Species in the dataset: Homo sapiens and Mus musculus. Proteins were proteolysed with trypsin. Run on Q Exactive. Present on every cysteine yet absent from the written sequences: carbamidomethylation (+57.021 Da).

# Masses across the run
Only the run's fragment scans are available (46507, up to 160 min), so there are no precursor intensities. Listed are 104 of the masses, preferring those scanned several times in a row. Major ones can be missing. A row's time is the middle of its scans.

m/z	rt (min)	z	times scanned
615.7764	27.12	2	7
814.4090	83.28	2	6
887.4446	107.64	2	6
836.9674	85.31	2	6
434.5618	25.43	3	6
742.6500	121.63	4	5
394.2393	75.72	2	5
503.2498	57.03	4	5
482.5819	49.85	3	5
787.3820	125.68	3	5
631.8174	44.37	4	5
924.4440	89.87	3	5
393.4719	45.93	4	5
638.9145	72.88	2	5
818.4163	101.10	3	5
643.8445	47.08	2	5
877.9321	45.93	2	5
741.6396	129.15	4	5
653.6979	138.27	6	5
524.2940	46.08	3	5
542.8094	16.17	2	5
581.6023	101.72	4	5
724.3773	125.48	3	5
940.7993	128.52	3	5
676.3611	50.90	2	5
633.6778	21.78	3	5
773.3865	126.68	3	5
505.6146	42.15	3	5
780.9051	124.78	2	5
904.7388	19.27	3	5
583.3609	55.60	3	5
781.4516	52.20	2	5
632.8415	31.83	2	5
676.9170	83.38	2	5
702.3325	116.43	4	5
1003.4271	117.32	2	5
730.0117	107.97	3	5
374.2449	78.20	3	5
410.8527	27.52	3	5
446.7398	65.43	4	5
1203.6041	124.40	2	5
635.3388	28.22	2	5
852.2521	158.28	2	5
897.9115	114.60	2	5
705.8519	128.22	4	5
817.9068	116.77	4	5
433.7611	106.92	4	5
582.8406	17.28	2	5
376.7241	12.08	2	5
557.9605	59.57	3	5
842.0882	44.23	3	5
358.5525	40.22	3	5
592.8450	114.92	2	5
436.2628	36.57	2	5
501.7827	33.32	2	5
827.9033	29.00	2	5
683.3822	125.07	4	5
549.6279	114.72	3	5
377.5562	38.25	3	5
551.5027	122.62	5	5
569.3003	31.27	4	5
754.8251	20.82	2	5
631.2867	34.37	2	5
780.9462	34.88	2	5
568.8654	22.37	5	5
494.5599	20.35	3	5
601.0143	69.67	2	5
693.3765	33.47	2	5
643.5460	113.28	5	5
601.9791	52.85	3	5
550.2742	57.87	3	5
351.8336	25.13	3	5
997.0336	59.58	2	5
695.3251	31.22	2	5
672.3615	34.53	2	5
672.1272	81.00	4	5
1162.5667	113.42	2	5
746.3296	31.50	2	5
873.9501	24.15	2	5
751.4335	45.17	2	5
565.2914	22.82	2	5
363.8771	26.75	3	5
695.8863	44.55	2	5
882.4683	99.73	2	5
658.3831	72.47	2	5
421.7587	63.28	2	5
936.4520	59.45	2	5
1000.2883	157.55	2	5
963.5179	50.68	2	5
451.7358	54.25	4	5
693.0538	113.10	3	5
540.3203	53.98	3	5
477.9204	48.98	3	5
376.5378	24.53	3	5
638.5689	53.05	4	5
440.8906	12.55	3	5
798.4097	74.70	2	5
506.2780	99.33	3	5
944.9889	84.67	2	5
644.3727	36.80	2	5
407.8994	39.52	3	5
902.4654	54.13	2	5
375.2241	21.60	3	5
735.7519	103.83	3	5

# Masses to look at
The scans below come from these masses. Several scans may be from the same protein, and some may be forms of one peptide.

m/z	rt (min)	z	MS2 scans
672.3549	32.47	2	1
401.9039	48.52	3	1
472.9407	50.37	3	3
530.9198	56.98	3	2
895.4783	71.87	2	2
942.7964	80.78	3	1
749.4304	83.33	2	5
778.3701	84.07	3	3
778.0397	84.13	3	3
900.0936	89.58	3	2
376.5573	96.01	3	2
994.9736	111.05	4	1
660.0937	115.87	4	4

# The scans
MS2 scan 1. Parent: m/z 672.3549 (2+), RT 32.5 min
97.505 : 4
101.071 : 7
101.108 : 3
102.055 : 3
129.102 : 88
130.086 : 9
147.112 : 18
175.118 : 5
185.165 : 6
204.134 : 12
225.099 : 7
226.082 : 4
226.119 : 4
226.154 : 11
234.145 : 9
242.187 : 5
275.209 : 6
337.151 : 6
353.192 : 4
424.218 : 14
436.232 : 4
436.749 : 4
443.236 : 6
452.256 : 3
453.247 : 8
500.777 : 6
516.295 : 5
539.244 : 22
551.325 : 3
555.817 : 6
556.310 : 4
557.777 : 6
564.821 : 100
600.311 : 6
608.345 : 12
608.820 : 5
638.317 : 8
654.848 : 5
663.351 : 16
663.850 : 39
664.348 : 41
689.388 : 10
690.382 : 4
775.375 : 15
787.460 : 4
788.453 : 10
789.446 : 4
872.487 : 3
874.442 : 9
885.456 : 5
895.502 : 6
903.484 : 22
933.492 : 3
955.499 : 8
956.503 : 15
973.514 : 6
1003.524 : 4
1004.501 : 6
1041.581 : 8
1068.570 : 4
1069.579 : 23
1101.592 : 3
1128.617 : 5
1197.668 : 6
Assignment: QNKVVHVN[Deamidated]GYGK
Estimated confidence: confident
Protein: Dihydrolipoyl dehydrogenase, mitochondrial (DLD, P09622)
Ions assigned: {"101.071": "a1+", "101.108": "K immonium", "129.102": "y1-H2O+", "130.086": "y1-NH3+", "147.112": "y1+", "204.134": "y2+", "225.099": "b2-H2O+", "226.082": "b2-NH3+", "353.192": "b3-H2O+", "424.218": "y4+", "452.256": "b4-H2O+", "453.247": "b4-NH3+", "539.244": "y5+", "551.325": "b5-H2O+", "638.317": "y6+", "663.351": "prec-H2O++", "663.850": "prec-NH3++", "664.348": "prec-NH3++ isotope", "775.375": "y7+", "787.460": "b7-H2O+", "788.453": "b7-NH3+", "874.442": "y8+", "973.514": "y9+", "1101.592": "y10+"}

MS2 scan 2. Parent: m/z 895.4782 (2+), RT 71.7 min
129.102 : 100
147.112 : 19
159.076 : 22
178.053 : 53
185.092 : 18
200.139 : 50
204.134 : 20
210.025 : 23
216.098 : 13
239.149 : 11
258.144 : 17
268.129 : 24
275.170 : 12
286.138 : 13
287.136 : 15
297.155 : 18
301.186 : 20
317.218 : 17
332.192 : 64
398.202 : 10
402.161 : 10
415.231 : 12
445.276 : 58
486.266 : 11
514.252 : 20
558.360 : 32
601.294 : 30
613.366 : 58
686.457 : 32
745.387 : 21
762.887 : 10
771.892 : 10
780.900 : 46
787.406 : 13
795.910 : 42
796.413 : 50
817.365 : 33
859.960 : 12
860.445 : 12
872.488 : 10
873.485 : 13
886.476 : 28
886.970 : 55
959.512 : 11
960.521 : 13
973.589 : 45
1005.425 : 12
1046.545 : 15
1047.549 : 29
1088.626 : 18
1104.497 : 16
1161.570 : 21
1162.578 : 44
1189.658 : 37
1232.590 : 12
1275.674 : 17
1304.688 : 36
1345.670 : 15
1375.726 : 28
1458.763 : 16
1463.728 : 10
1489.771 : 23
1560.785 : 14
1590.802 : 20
Assignment: AKTNADTDGMVKILGQK
Estimated confidence: confident
Protein: Dihydrolipoyl dehydrogenase, mitochondrial (DLD, P09622)
Ions assigned: {"129.102": "y1-H2O+", "147.112": "y1+", "200.139": "b2+", "216.098": "int TN", "258.144": "y2-NH3+", "275.170": "y2+", "287.136": "int TNA", "301.186": "b3+", "332.192": "y3+", "398.202": "b4-NH3+", "402.161": "int TNAD", "415.231": "b4+", "445.276": "y4+", "486.266": "b5+", "558.360": "y5+", "601.294": "b6+", "686.457": "y6+", "745.387": "y14++", "787.406": "y15-NH3++", "795.910": "y15++", "796.413": "y15++ isotope", "817.365": "b8+", "859.960": "y16++", "886.476": "prec-H2O++", "886.970": "prec-NH3++", "973.589": "y9+", "1005.425": "b10+", "1088.626": "y10+", "1104.497": "b11+", "1189.658": "y11+", "1232.590": "b12+", "1304.688": "y12+", "1345.670": "b13+", "1375.726": "y13+", "1458.763": "b14+", "1489.771": "y14+", "1590.802": "y15+"}
Probable second peptide in the scan: SAAPSTLDSSSTAPAQLGK/2 at m/z 894.95, with b2+ 159.076, y2+ 204.134, y3+ 317.218, y6+ 613.366, y9+ 872.488, y10+ 959.512, y11+ 1046.545, y12+ 1161.570

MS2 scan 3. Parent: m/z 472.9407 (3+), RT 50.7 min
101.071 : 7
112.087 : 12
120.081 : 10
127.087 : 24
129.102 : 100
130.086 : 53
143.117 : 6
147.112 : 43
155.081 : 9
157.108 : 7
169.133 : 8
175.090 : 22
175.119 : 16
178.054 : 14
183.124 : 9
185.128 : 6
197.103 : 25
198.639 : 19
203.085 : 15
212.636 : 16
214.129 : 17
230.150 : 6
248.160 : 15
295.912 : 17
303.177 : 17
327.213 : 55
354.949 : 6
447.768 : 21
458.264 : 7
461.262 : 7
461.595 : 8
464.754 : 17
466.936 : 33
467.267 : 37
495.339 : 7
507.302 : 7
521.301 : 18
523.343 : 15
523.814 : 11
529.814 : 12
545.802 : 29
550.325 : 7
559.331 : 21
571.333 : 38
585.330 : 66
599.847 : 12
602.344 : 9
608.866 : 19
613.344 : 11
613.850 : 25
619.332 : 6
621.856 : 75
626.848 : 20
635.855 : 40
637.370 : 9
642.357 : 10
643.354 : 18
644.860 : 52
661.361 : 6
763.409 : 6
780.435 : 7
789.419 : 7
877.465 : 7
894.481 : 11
Assignment: GRIPVNTRFQTK
Estimated confidence: confident
Protein: Dihydrolipoyl dehydrogenase, mitochondrial (DLD, P09622)
Ions assigned: {"101.071": "Q immonium", "112.087": "R-NH3 immonium", "120.081": "F immonium", "129.102": "y1-H2O+", "130.086": "y1-NH3+", "147.112": "y1+", "197.103": "b2-NH3+", "212.636": "b4++", "214.129": "b2+", "230.150": "y2-H2O+", "248.160": "y2+", "327.213": "b3+", "447.768": "b8++", "466.936": "prec-H2O+++", "467.267": "prec-NH3+++", "521.301": "b9++", "545.802": "y9++", "585.330": "b10++", "602.344": "y10++", "626.848": "b11-H2O++", "635.855": "b11++", "637.370": "b6+", "763.409": "y6-NH3+", "780.435": "y6+", "894.481": "y7+"}

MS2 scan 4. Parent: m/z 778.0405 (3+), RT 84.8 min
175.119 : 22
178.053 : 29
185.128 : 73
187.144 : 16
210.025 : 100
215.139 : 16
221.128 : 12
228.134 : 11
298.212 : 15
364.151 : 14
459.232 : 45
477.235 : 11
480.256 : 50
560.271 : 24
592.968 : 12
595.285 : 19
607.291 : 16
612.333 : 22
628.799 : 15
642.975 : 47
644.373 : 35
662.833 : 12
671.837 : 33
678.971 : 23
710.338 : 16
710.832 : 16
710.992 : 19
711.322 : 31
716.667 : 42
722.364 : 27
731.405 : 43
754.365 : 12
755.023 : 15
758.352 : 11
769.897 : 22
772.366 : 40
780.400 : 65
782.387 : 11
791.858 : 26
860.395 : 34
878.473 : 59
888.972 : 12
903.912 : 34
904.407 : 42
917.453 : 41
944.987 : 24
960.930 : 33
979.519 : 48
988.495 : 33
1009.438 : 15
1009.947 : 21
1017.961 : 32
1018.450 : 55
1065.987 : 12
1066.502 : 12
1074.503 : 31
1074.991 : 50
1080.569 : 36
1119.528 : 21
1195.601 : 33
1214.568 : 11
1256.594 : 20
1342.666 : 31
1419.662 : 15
Assignment: ALLNNSHYYHMAHGKDFASR
Estimated confidence: confident
Protein: Dihydrolipoyl dehydrogenase, mitochondrial (DLD, P09622)
Ions assigned: {"175.119": "y1+", "185.128": "b2+", "228.134": "int LN", "298.212": "b3+", "459.232": "y8++", "480.256": "y4+", "560.271": "y10++", "595.285": "y5+", "607.291": "b10++", "628.799": "y11++", "678.971": "y17+++", "710.338": "y12++", "716.667": "y18+++", "754.365": "y19+++", "772.366": "prec-NH3+++", "780.400": "y7+", "791.858": "y13++", "860.395": "y14++", "903.912": "y15++", "904.407": "y15++ isotope", "917.453": "y8+", "960.930": "y16++", "988.495": "y9+", "1009.438": "y17-NH3++", "1009.947": "y17-NH3++ isotope", "1017.961": "y17++", "1065.987": "y18-NH3++", "1074.503": "y18++", "1119.528": "y10+", "1256.594": "y11+", "1419.662": "y12+"}
Probable second peptide in the scan: LTFDTTFSPNTGKK/2 at m/z 778.90, with b2+ 215.139, b4+ 477.235, y6+ 644.373, y7+ 731.405, y8+ 878.473, y9+ 979.519, y10+ 1080.569, y11+ 1195.601, y12+ 1342.666

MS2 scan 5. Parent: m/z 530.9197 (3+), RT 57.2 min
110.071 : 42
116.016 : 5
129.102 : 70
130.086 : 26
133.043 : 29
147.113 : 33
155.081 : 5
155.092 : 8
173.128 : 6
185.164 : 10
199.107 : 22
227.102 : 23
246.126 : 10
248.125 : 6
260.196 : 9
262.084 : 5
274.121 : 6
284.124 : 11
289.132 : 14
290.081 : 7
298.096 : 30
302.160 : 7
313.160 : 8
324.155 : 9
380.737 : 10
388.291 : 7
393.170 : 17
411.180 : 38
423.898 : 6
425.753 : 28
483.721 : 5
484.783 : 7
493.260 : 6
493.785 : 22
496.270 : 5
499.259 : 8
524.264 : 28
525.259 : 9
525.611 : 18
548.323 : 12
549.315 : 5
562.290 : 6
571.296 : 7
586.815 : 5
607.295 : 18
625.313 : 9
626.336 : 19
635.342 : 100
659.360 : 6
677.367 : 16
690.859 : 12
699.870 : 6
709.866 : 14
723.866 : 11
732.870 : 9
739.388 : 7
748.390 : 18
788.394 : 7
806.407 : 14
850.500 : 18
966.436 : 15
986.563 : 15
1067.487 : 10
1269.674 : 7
Assignment: HCLLTCEECKIK
Estimated confidence: confident
Protein: OCIA domain-containing protein 2 (OCIAD2, Q56VL3)
Ions assigned: {"110.071": "H immonium", "129.102": "y1-H2O+", "130.086": "y1-NH3+", "133.043": "C(cam) immonium", "147.113": "y1+", "260.196": "y2+", "298.096": "b2+", "313.160": "b5++", "388.291": "y3+", "393.170": "b6++", "411.180": "b3+", "483.721": "y7++", "496.270": "a4+", "524.264": "b4+", "548.323": "y4+", "607.295": "b5-H2O+", "625.313": "b5+", "659.360": "y5-H2O+", "677.367": "y5+", "788.394": "y6-H2O+", "806.407": "y6+", "966.436": "y7+", "1067.487": "y8+"}

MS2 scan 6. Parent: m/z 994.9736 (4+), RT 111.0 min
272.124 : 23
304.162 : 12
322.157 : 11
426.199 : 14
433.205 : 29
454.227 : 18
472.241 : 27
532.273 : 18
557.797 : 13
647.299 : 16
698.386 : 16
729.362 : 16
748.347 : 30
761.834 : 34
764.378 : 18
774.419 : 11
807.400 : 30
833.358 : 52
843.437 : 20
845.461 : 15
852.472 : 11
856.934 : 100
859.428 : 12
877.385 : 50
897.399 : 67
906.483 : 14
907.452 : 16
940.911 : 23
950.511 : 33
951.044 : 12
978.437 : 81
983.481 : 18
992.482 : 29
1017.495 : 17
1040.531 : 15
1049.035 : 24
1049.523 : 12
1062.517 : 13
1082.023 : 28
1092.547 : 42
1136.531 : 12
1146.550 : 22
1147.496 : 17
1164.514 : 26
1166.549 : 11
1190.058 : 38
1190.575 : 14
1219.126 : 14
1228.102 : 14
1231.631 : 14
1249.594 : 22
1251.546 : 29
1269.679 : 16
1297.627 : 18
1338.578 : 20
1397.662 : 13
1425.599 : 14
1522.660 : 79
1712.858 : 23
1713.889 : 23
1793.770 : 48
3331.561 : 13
Assignment: WYKEAKPGAAEPEVGVPSSLSPSSPSSSWTETDVEER
Estimated confidence: confident
Protein: 2',5'-phosphodiesterase 12 (PDE12, Q6L8Q7)
Ions assigned: {"272.124": "int AAE", "304.162": "y2+", "322.157": "a2+", "426.199": "int PGAAE", "433.205": "y3+", "472.241": "b8-NH3++", "532.273": "y4+", "647.299": "y5+", "729.362": "b13++", "748.347": "y6+", "761.834": "y13++", "807.400": "b15++", "856.934": "b16++", "877.385": "y7+", "897.399": "y16++", "940.911": "y17++", "978.437": "y8+", "983.481": "b19-H2O++", "992.482": "b19++", "1040.531": "b20-NH3++", "1049.035": "b20++", "1092.547": "b21++", "1147.496": "y9-NH3+", "1164.514": "y9+", "1228.102": "b24++", "1251.546": "y10+", "1338.578": "y11+", "1425.599": "y12+", "1522.660": "y13+", "1712.858": "b16+", "1793.770": "y16+"}

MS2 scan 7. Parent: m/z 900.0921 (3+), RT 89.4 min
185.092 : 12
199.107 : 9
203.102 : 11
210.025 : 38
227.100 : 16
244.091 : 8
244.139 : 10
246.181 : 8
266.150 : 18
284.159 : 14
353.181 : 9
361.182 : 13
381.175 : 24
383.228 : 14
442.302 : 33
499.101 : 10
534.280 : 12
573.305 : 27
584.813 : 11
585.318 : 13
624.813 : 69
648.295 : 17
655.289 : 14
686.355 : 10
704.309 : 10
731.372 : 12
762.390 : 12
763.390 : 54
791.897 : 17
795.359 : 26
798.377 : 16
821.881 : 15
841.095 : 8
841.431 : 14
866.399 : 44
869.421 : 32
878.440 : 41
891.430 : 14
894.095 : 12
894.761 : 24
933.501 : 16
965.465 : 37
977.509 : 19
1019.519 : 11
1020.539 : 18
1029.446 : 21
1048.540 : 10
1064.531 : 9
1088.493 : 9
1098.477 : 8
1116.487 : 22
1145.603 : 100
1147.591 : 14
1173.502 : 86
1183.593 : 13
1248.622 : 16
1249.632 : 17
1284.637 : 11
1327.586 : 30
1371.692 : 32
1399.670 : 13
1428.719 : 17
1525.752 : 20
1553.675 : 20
Assignment: SRPNASGGAACSGPGPEPAVFCEPVVK
Estimated confidence: confident
Protein: 2',5'-phosphodiesterase 12 (PDE12, Q6L8Q7)
Ions assigned: {"199.107": "int PE-CO", "227.100": "int PE", "244.139": "b2+", "246.181": "y2+", "381.175": "int PGPE", "442.302": "y4+", "573.305": "y10++", "655.289": "b15-H2O++", "686.355": "y12++", "704.309": "b16-NH3++", "731.372": "y6+", "763.390": "y14++", "791.897": "y15++", "798.377": "b9+", "841.431": "a10+", "869.421": "b10+", "878.440": "y7+", "894.095": "prec-H2O+++", "977.509": "y8+", "1029.446": "b11+", "1048.540": "y9+", "1088.493": "a12+", "1098.477": "b12-H2O+", "1116.487": "b12+", "1145.603": "y10+", "1173.502": "b13+", "1327.586": "b15+", "1371.692": "y12+", "1428.719": "y13+", "1525.752": "y14+", "1553.675": "b17+"}

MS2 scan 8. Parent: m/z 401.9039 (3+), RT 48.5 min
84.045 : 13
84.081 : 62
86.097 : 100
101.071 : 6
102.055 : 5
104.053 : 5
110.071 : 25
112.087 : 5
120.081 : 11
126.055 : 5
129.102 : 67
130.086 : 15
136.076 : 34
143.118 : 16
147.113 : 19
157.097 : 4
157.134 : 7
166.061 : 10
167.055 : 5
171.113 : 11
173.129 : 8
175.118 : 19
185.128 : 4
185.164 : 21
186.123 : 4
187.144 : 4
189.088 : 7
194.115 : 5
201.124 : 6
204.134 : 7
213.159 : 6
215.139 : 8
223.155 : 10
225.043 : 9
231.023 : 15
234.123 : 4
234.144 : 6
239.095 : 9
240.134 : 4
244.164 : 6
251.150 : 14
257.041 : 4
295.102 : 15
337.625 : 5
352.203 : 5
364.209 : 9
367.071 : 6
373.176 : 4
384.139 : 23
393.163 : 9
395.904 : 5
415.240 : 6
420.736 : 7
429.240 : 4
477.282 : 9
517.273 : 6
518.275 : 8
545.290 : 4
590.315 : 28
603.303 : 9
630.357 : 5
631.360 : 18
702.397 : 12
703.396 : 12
Assignment: LHIHRAEISK
Estimated confidence: confident
Protein: OCIA domain-containing protein 2 (OCIAD2, Q56VL3)
Ions assigned: {"84.045": "E-H2O immonium", "84.081": "K-NH3 immonium", "86.097": "L/I immonium", "102.055": "E immonium", "110.071": "H immonium", "112.087": "R-NH3 immonium", "129.102": "y1-H2O+", "130.086": "y1-NH3+", "147.113": "y1+", "223.155": "a2+", "234.144": "y2+", "251.150": "b2+", "364.209": "y9+++", "395.904": "prec-H2O+++", "420.736": "y7++", "429.240": "b7++", "477.282": "y8++"}

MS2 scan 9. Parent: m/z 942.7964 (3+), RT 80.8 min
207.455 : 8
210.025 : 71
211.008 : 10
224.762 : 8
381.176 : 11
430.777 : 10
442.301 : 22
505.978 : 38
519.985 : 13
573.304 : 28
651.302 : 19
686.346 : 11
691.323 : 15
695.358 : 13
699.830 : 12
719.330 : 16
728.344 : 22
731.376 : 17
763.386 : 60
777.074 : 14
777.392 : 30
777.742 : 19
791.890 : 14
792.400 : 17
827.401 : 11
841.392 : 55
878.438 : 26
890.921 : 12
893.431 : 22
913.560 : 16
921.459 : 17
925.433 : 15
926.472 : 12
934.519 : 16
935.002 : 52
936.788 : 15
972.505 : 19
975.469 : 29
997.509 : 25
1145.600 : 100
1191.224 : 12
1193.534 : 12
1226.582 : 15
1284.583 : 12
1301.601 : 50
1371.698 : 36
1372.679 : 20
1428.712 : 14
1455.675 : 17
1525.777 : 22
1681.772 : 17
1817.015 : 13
Relative to scan 7, the neutral mass is about 128.11 Da heavier. The peaks in common include that scan's y10+, y10++, y12+, y12++, y13+, y14+, y14++ and y15++. Shifted by that mass: that scan's b9+ to 926.472 (b10+ here), b13+ to 1301.601 (b14+ here), b15+ to 1455.675 (b16+ here), b17+ to 1681.772 (b18+ here).
Assignment: KSRPNASGGAACSGPGPEPAVFCEPVVK
Estimated confidence: probable
Protein: 2',5'-phosphodiesterase 12 (PDE12, Q6L8Q7)
Ions assigned: {"381.176": "int PGPE", "442.301": "y4+", "573.304": "y10++", "651.302": "b14++", "686.346": "y12++", "691.323": "b15-NH3++", "699.830": "b15++", "719.330": "b16-H2O++", "728.344": "b16++", "731.376": "y6+", "763.386": "y14++", "791.890": "y15++", "841.392": "b18++", "878.438": "y7+", "925.433": "b20++", "926.472": "b10+", "936.788": "prec-H2O+++", "997.509": "b11+", "1145.600": "y10+", "1226.582": "b13-H2O+", "1284.583": "b14-NH3+", "1301.601": "b14+", "1371.698": "y12+", "1428.712": "y13+", "1455.675": "b16+", "1525.777": "y14+", "1681.772": "b18+"}

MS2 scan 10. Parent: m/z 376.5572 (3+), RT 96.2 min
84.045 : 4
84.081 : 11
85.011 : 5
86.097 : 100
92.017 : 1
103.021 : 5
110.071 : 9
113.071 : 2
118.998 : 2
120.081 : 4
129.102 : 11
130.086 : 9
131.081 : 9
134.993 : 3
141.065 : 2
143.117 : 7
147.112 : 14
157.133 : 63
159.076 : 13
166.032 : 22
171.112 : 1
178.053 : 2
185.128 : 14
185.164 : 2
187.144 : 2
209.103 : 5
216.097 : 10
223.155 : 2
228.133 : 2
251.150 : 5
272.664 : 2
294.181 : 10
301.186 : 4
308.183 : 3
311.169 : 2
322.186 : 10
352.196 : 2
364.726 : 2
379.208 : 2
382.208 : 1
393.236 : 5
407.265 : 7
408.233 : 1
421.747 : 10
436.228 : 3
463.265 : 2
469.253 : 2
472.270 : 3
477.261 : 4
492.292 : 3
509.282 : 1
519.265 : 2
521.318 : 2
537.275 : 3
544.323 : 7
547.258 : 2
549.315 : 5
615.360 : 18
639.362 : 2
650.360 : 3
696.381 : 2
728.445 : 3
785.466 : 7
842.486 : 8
Assignment: ALTGGIAHLFK
Estimated confidence: confident
Protein: Dihydrolipoyl dehydrogenase, mitochondrial (DLD, P09622)
Ions assigned: {"84.081": "K-NH3 immonium", "86.097": "L/I immonium", "110.071": "H immonium", "120.081": "F immonium", "129.102": "y1-H2O+", "130.086": "y1-NH3+", "131.081": "int TG-CO", "141.065": "int TG-H2O", "143.117": "int GI-CO", "147.112": "y1+", "157.133": "a2+", "159.076": "int TG", "171.112": "int GI", "185.128": "b2+", "209.103": "int AH", "216.097": "int TGG", "223.155": "int HL-CO", "228.133": "int GGI", "251.150": "int HL", "272.664": "y4++", "294.181": "y2+", "308.183": "y5++", "322.186": "int IAH", "352.196": "b8-H2O++", "364.726": "y6++", "379.208": "int GIAH", "382.208": "b5-H2O+", "393.236": "y7++", "407.265": "y3+", "421.747": "y8++", "463.265": "y9-H2O++", "469.253": "int AHLF", "472.270": "y9++", "544.323": "y4+", "615.360": "y5+", "728.445": "y6+", "785.466": "y7+", "842.486": "y8+"}

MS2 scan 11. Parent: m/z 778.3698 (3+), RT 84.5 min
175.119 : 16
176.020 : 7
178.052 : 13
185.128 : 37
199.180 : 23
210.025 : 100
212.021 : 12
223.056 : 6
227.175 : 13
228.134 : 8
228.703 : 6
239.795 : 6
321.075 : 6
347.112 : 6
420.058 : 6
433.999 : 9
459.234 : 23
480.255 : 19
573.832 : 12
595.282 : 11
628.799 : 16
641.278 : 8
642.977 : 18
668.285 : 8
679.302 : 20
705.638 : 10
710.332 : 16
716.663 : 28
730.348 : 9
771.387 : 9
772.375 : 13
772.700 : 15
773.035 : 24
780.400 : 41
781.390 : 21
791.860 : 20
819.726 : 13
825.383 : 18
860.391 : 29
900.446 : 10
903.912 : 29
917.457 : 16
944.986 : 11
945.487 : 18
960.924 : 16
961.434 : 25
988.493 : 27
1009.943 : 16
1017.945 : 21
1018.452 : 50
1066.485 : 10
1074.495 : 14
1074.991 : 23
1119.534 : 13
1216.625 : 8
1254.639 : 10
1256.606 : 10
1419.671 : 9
Relative to scan 4, the neutral mass is about 0.99 Da heavier. Recurring here: that scan's y11+, y11++, y12+, y12++, y13++, y14++, y15++ and y16++. Moved by the same mass, divided by the ion's charge: that scan's y17++ to 1018.452, y17+++ to 679.302, y18++ to 1074.991.
Assignment: ALLN[Deamidated]NSHYYHMAHGKDFASR
Estimated confidence: possible
Close rivals: ALLNN[Deamidated]SHYYHMAHGKDFASR [unlikely]; ALLNNSHYYHMAHGKDFASR selected as M+1 [unlikely]
Protein: Dihydrolipoyl dehydrogenase, mitochondrial (DLD, P09622)
Ions assigned for the first candidate: {"175.119": "y1+", "185.128": "b2+", "199.180": "int LL-CO", "227.175": "int LL", "459.234": "y8++", "480.255": "y4+", "595.282": "y5+", "628.799": "y11++", "679.302": "y17+++", "710.332": "y12++", "772.700": "prec-NH3+++", "773.035": "prec-NH3+++ isotope", "780.400": "y7+", "791.860": "y13++", "860.391": "y14++", "903.912": "y15++", "917.457": "y8+", "960.924": "y16++", "961.434": "y16++ isotope", "988.493": "y9+", "1009.943": "y17-NH3++", "1018.452": "y17++", "1066.485": "y18-NH3++", "1074.991": "y18++", "1119.534": "y10+", "1256.606": "y11+", "1419.671": "y12+"}

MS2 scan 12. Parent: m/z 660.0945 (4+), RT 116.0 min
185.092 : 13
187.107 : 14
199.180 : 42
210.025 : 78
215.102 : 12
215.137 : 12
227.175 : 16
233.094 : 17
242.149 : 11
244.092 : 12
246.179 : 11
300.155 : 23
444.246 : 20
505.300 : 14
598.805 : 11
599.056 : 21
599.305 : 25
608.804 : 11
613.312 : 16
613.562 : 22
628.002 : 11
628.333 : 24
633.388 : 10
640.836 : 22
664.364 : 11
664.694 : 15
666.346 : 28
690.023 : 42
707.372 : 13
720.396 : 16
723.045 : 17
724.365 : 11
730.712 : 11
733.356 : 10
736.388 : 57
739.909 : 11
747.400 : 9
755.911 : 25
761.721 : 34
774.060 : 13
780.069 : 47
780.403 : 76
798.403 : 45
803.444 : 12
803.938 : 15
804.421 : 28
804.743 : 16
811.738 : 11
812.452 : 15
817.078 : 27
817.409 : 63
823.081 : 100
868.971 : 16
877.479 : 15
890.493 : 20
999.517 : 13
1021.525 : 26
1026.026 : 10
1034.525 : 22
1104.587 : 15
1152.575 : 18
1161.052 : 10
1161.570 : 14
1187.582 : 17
Assignment: GIEMSEVRLNLDKMMEQKSTAVK
Estimated confidence: probable
Protein: Dihydrolipoyl dehydrogenase, mitochondrial (DLD, P09622)
Ions assigned: {"246.179": "y2+", "300.155": "b3+", "505.300": "y5+", "613.312": "b11-NH3++", "633.388": "y6+", "640.836": "y11++", "664.364": "y17+++", "664.694": "y17+++ isotope", "707.372": "y18+++", "736.388": "y19+++", "780.069": "y20+++", "780.403": "y20+++ isotope", "823.081": "y21+++", "890.493": "y8+", "1021.525": "y9+", "1152.575": "y10+", "1161.052": "b20++", "1187.582": "b21-H2O++"}

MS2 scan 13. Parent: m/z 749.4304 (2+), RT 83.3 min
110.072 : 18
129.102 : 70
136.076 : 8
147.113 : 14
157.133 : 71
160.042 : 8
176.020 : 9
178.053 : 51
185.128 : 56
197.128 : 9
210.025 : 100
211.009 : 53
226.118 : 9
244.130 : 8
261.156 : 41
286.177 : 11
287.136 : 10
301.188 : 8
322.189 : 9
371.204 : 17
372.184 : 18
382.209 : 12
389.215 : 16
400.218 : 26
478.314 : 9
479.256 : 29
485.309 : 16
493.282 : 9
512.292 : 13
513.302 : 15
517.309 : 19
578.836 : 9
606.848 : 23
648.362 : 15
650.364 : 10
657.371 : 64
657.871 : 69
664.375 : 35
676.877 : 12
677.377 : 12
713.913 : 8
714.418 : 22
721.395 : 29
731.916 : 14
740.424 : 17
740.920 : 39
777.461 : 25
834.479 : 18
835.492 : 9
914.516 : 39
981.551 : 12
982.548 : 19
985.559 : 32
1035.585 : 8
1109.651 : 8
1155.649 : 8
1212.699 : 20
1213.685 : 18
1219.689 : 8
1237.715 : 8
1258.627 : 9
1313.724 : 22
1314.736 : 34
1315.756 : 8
Relative to scan 10, the neutral mass is about 370.20 Da heavier. The peaks in common include scan 10's b2+ and y1+. Shifted by that mass, divided by the ion's charge: that scan's y2+ to 664.375 (y5+ here), y3+ to 777.461 (y6+ here), y4+ to 914.516 (y7+ here), y5+ to 985.559 (y8+ here), y5++ to 493.282 (y8++ here).
Assignment: ALTGGIAHLFKQNK
Estimated confidence: confident
Protein: Dihydrolipoyl dehydrogenase, mitochondrial (DLD, P09622)
Ions assigned: {"110.072": "H immonium", "129.102": "y1-H2O+", "147.113": "y1+", "157.133": "a2+", "185.128": "b2+", "244.130": "y2-NH3+", "261.156": "y2+", "286.177": "b3+", "322.189": "int IAH", "371.204": "y3-H2O+", "372.184": "y3-NH3+", "382.209": "b5-H2O+", "389.215": "y3+", "400.218": "b5+", "485.309": "a6+", "493.282": "y8++", "513.302": "b6+", "517.309": "y4+", "606.848": "y11++", "648.362": "y12-H2O++", "657.371": "y12++", "657.871": "y12++ isotope", "664.375": "y5+", "713.913": "y13++", "721.395": "b8+", "740.424": "prec-H2O++", "740.920": "prec-NH3++", "777.461": "y6+", "834.479": "b9+", "914.516": "y7+", "981.551": "b10+", "985.559": "y8+", "1109.651": "b11+", "1155.649": "y10+", "1212.699": "y11+", "1219.689": "b12-H2O+", "1237.715": "b12+", "1313.724": "y12+", "1314.736": "y12+ isotope"}

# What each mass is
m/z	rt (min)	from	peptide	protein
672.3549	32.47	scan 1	QNKVVHVN[Deamidated]GYGK	DLD
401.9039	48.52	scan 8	LHIHRAEISK	OCIAD2
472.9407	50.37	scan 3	GRIPVNTRFQTK	DLD
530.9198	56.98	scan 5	HCLLTCEECKIK	OCIAD2
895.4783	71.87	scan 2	AKTNADTDGMVKILGQK	DLD
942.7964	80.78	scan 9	KSRPNASGGAACSGPGPEPAVFCEPVVK	PDE12
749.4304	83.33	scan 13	ALTGGIAHLFKQNK	DLD
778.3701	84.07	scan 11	ALLN[Deamidated]NSHYYHMAHGKDFASR (modification uncertain)	DLD
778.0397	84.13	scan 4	ALLNNSHYYHMAHGKDFASR	DLD
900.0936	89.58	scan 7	SRPNASGGAACSGPGPEPAVFCEPVVK	PDE12
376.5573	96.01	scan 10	ALTGGIAHLFK	DLD
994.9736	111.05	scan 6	WYKEAKPGAAEPEVGVPSSLSPSSPSSSWTETDVEER	PDE12
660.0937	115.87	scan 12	GIEMSEVRLNLDKMMEQKSTAVK	DLD

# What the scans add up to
- Scans 1, 2, 3, 4, 10, 11, 12 and 13: 7 peptides of Dihydrolipoyl dehydrogenase, mitochondrial (DLD, P09622). These scans cover residues 90-155, 335-346 and 429-445 of its 509 residues.
- Scans 5 and 8: 2 peptides of OCIA domain-containing protein 2 (OCIAD2, Q56VL3). These scans cover residues 32-41 and 129-140 of its 154 residues.
- Scans 6, 7 and 9: 3 peptides of 2',5'-phosphodiesterase 12 (PDE12, Q6L8Q7). These scans cover residues 97-124 and 197-233 of its 609 residues.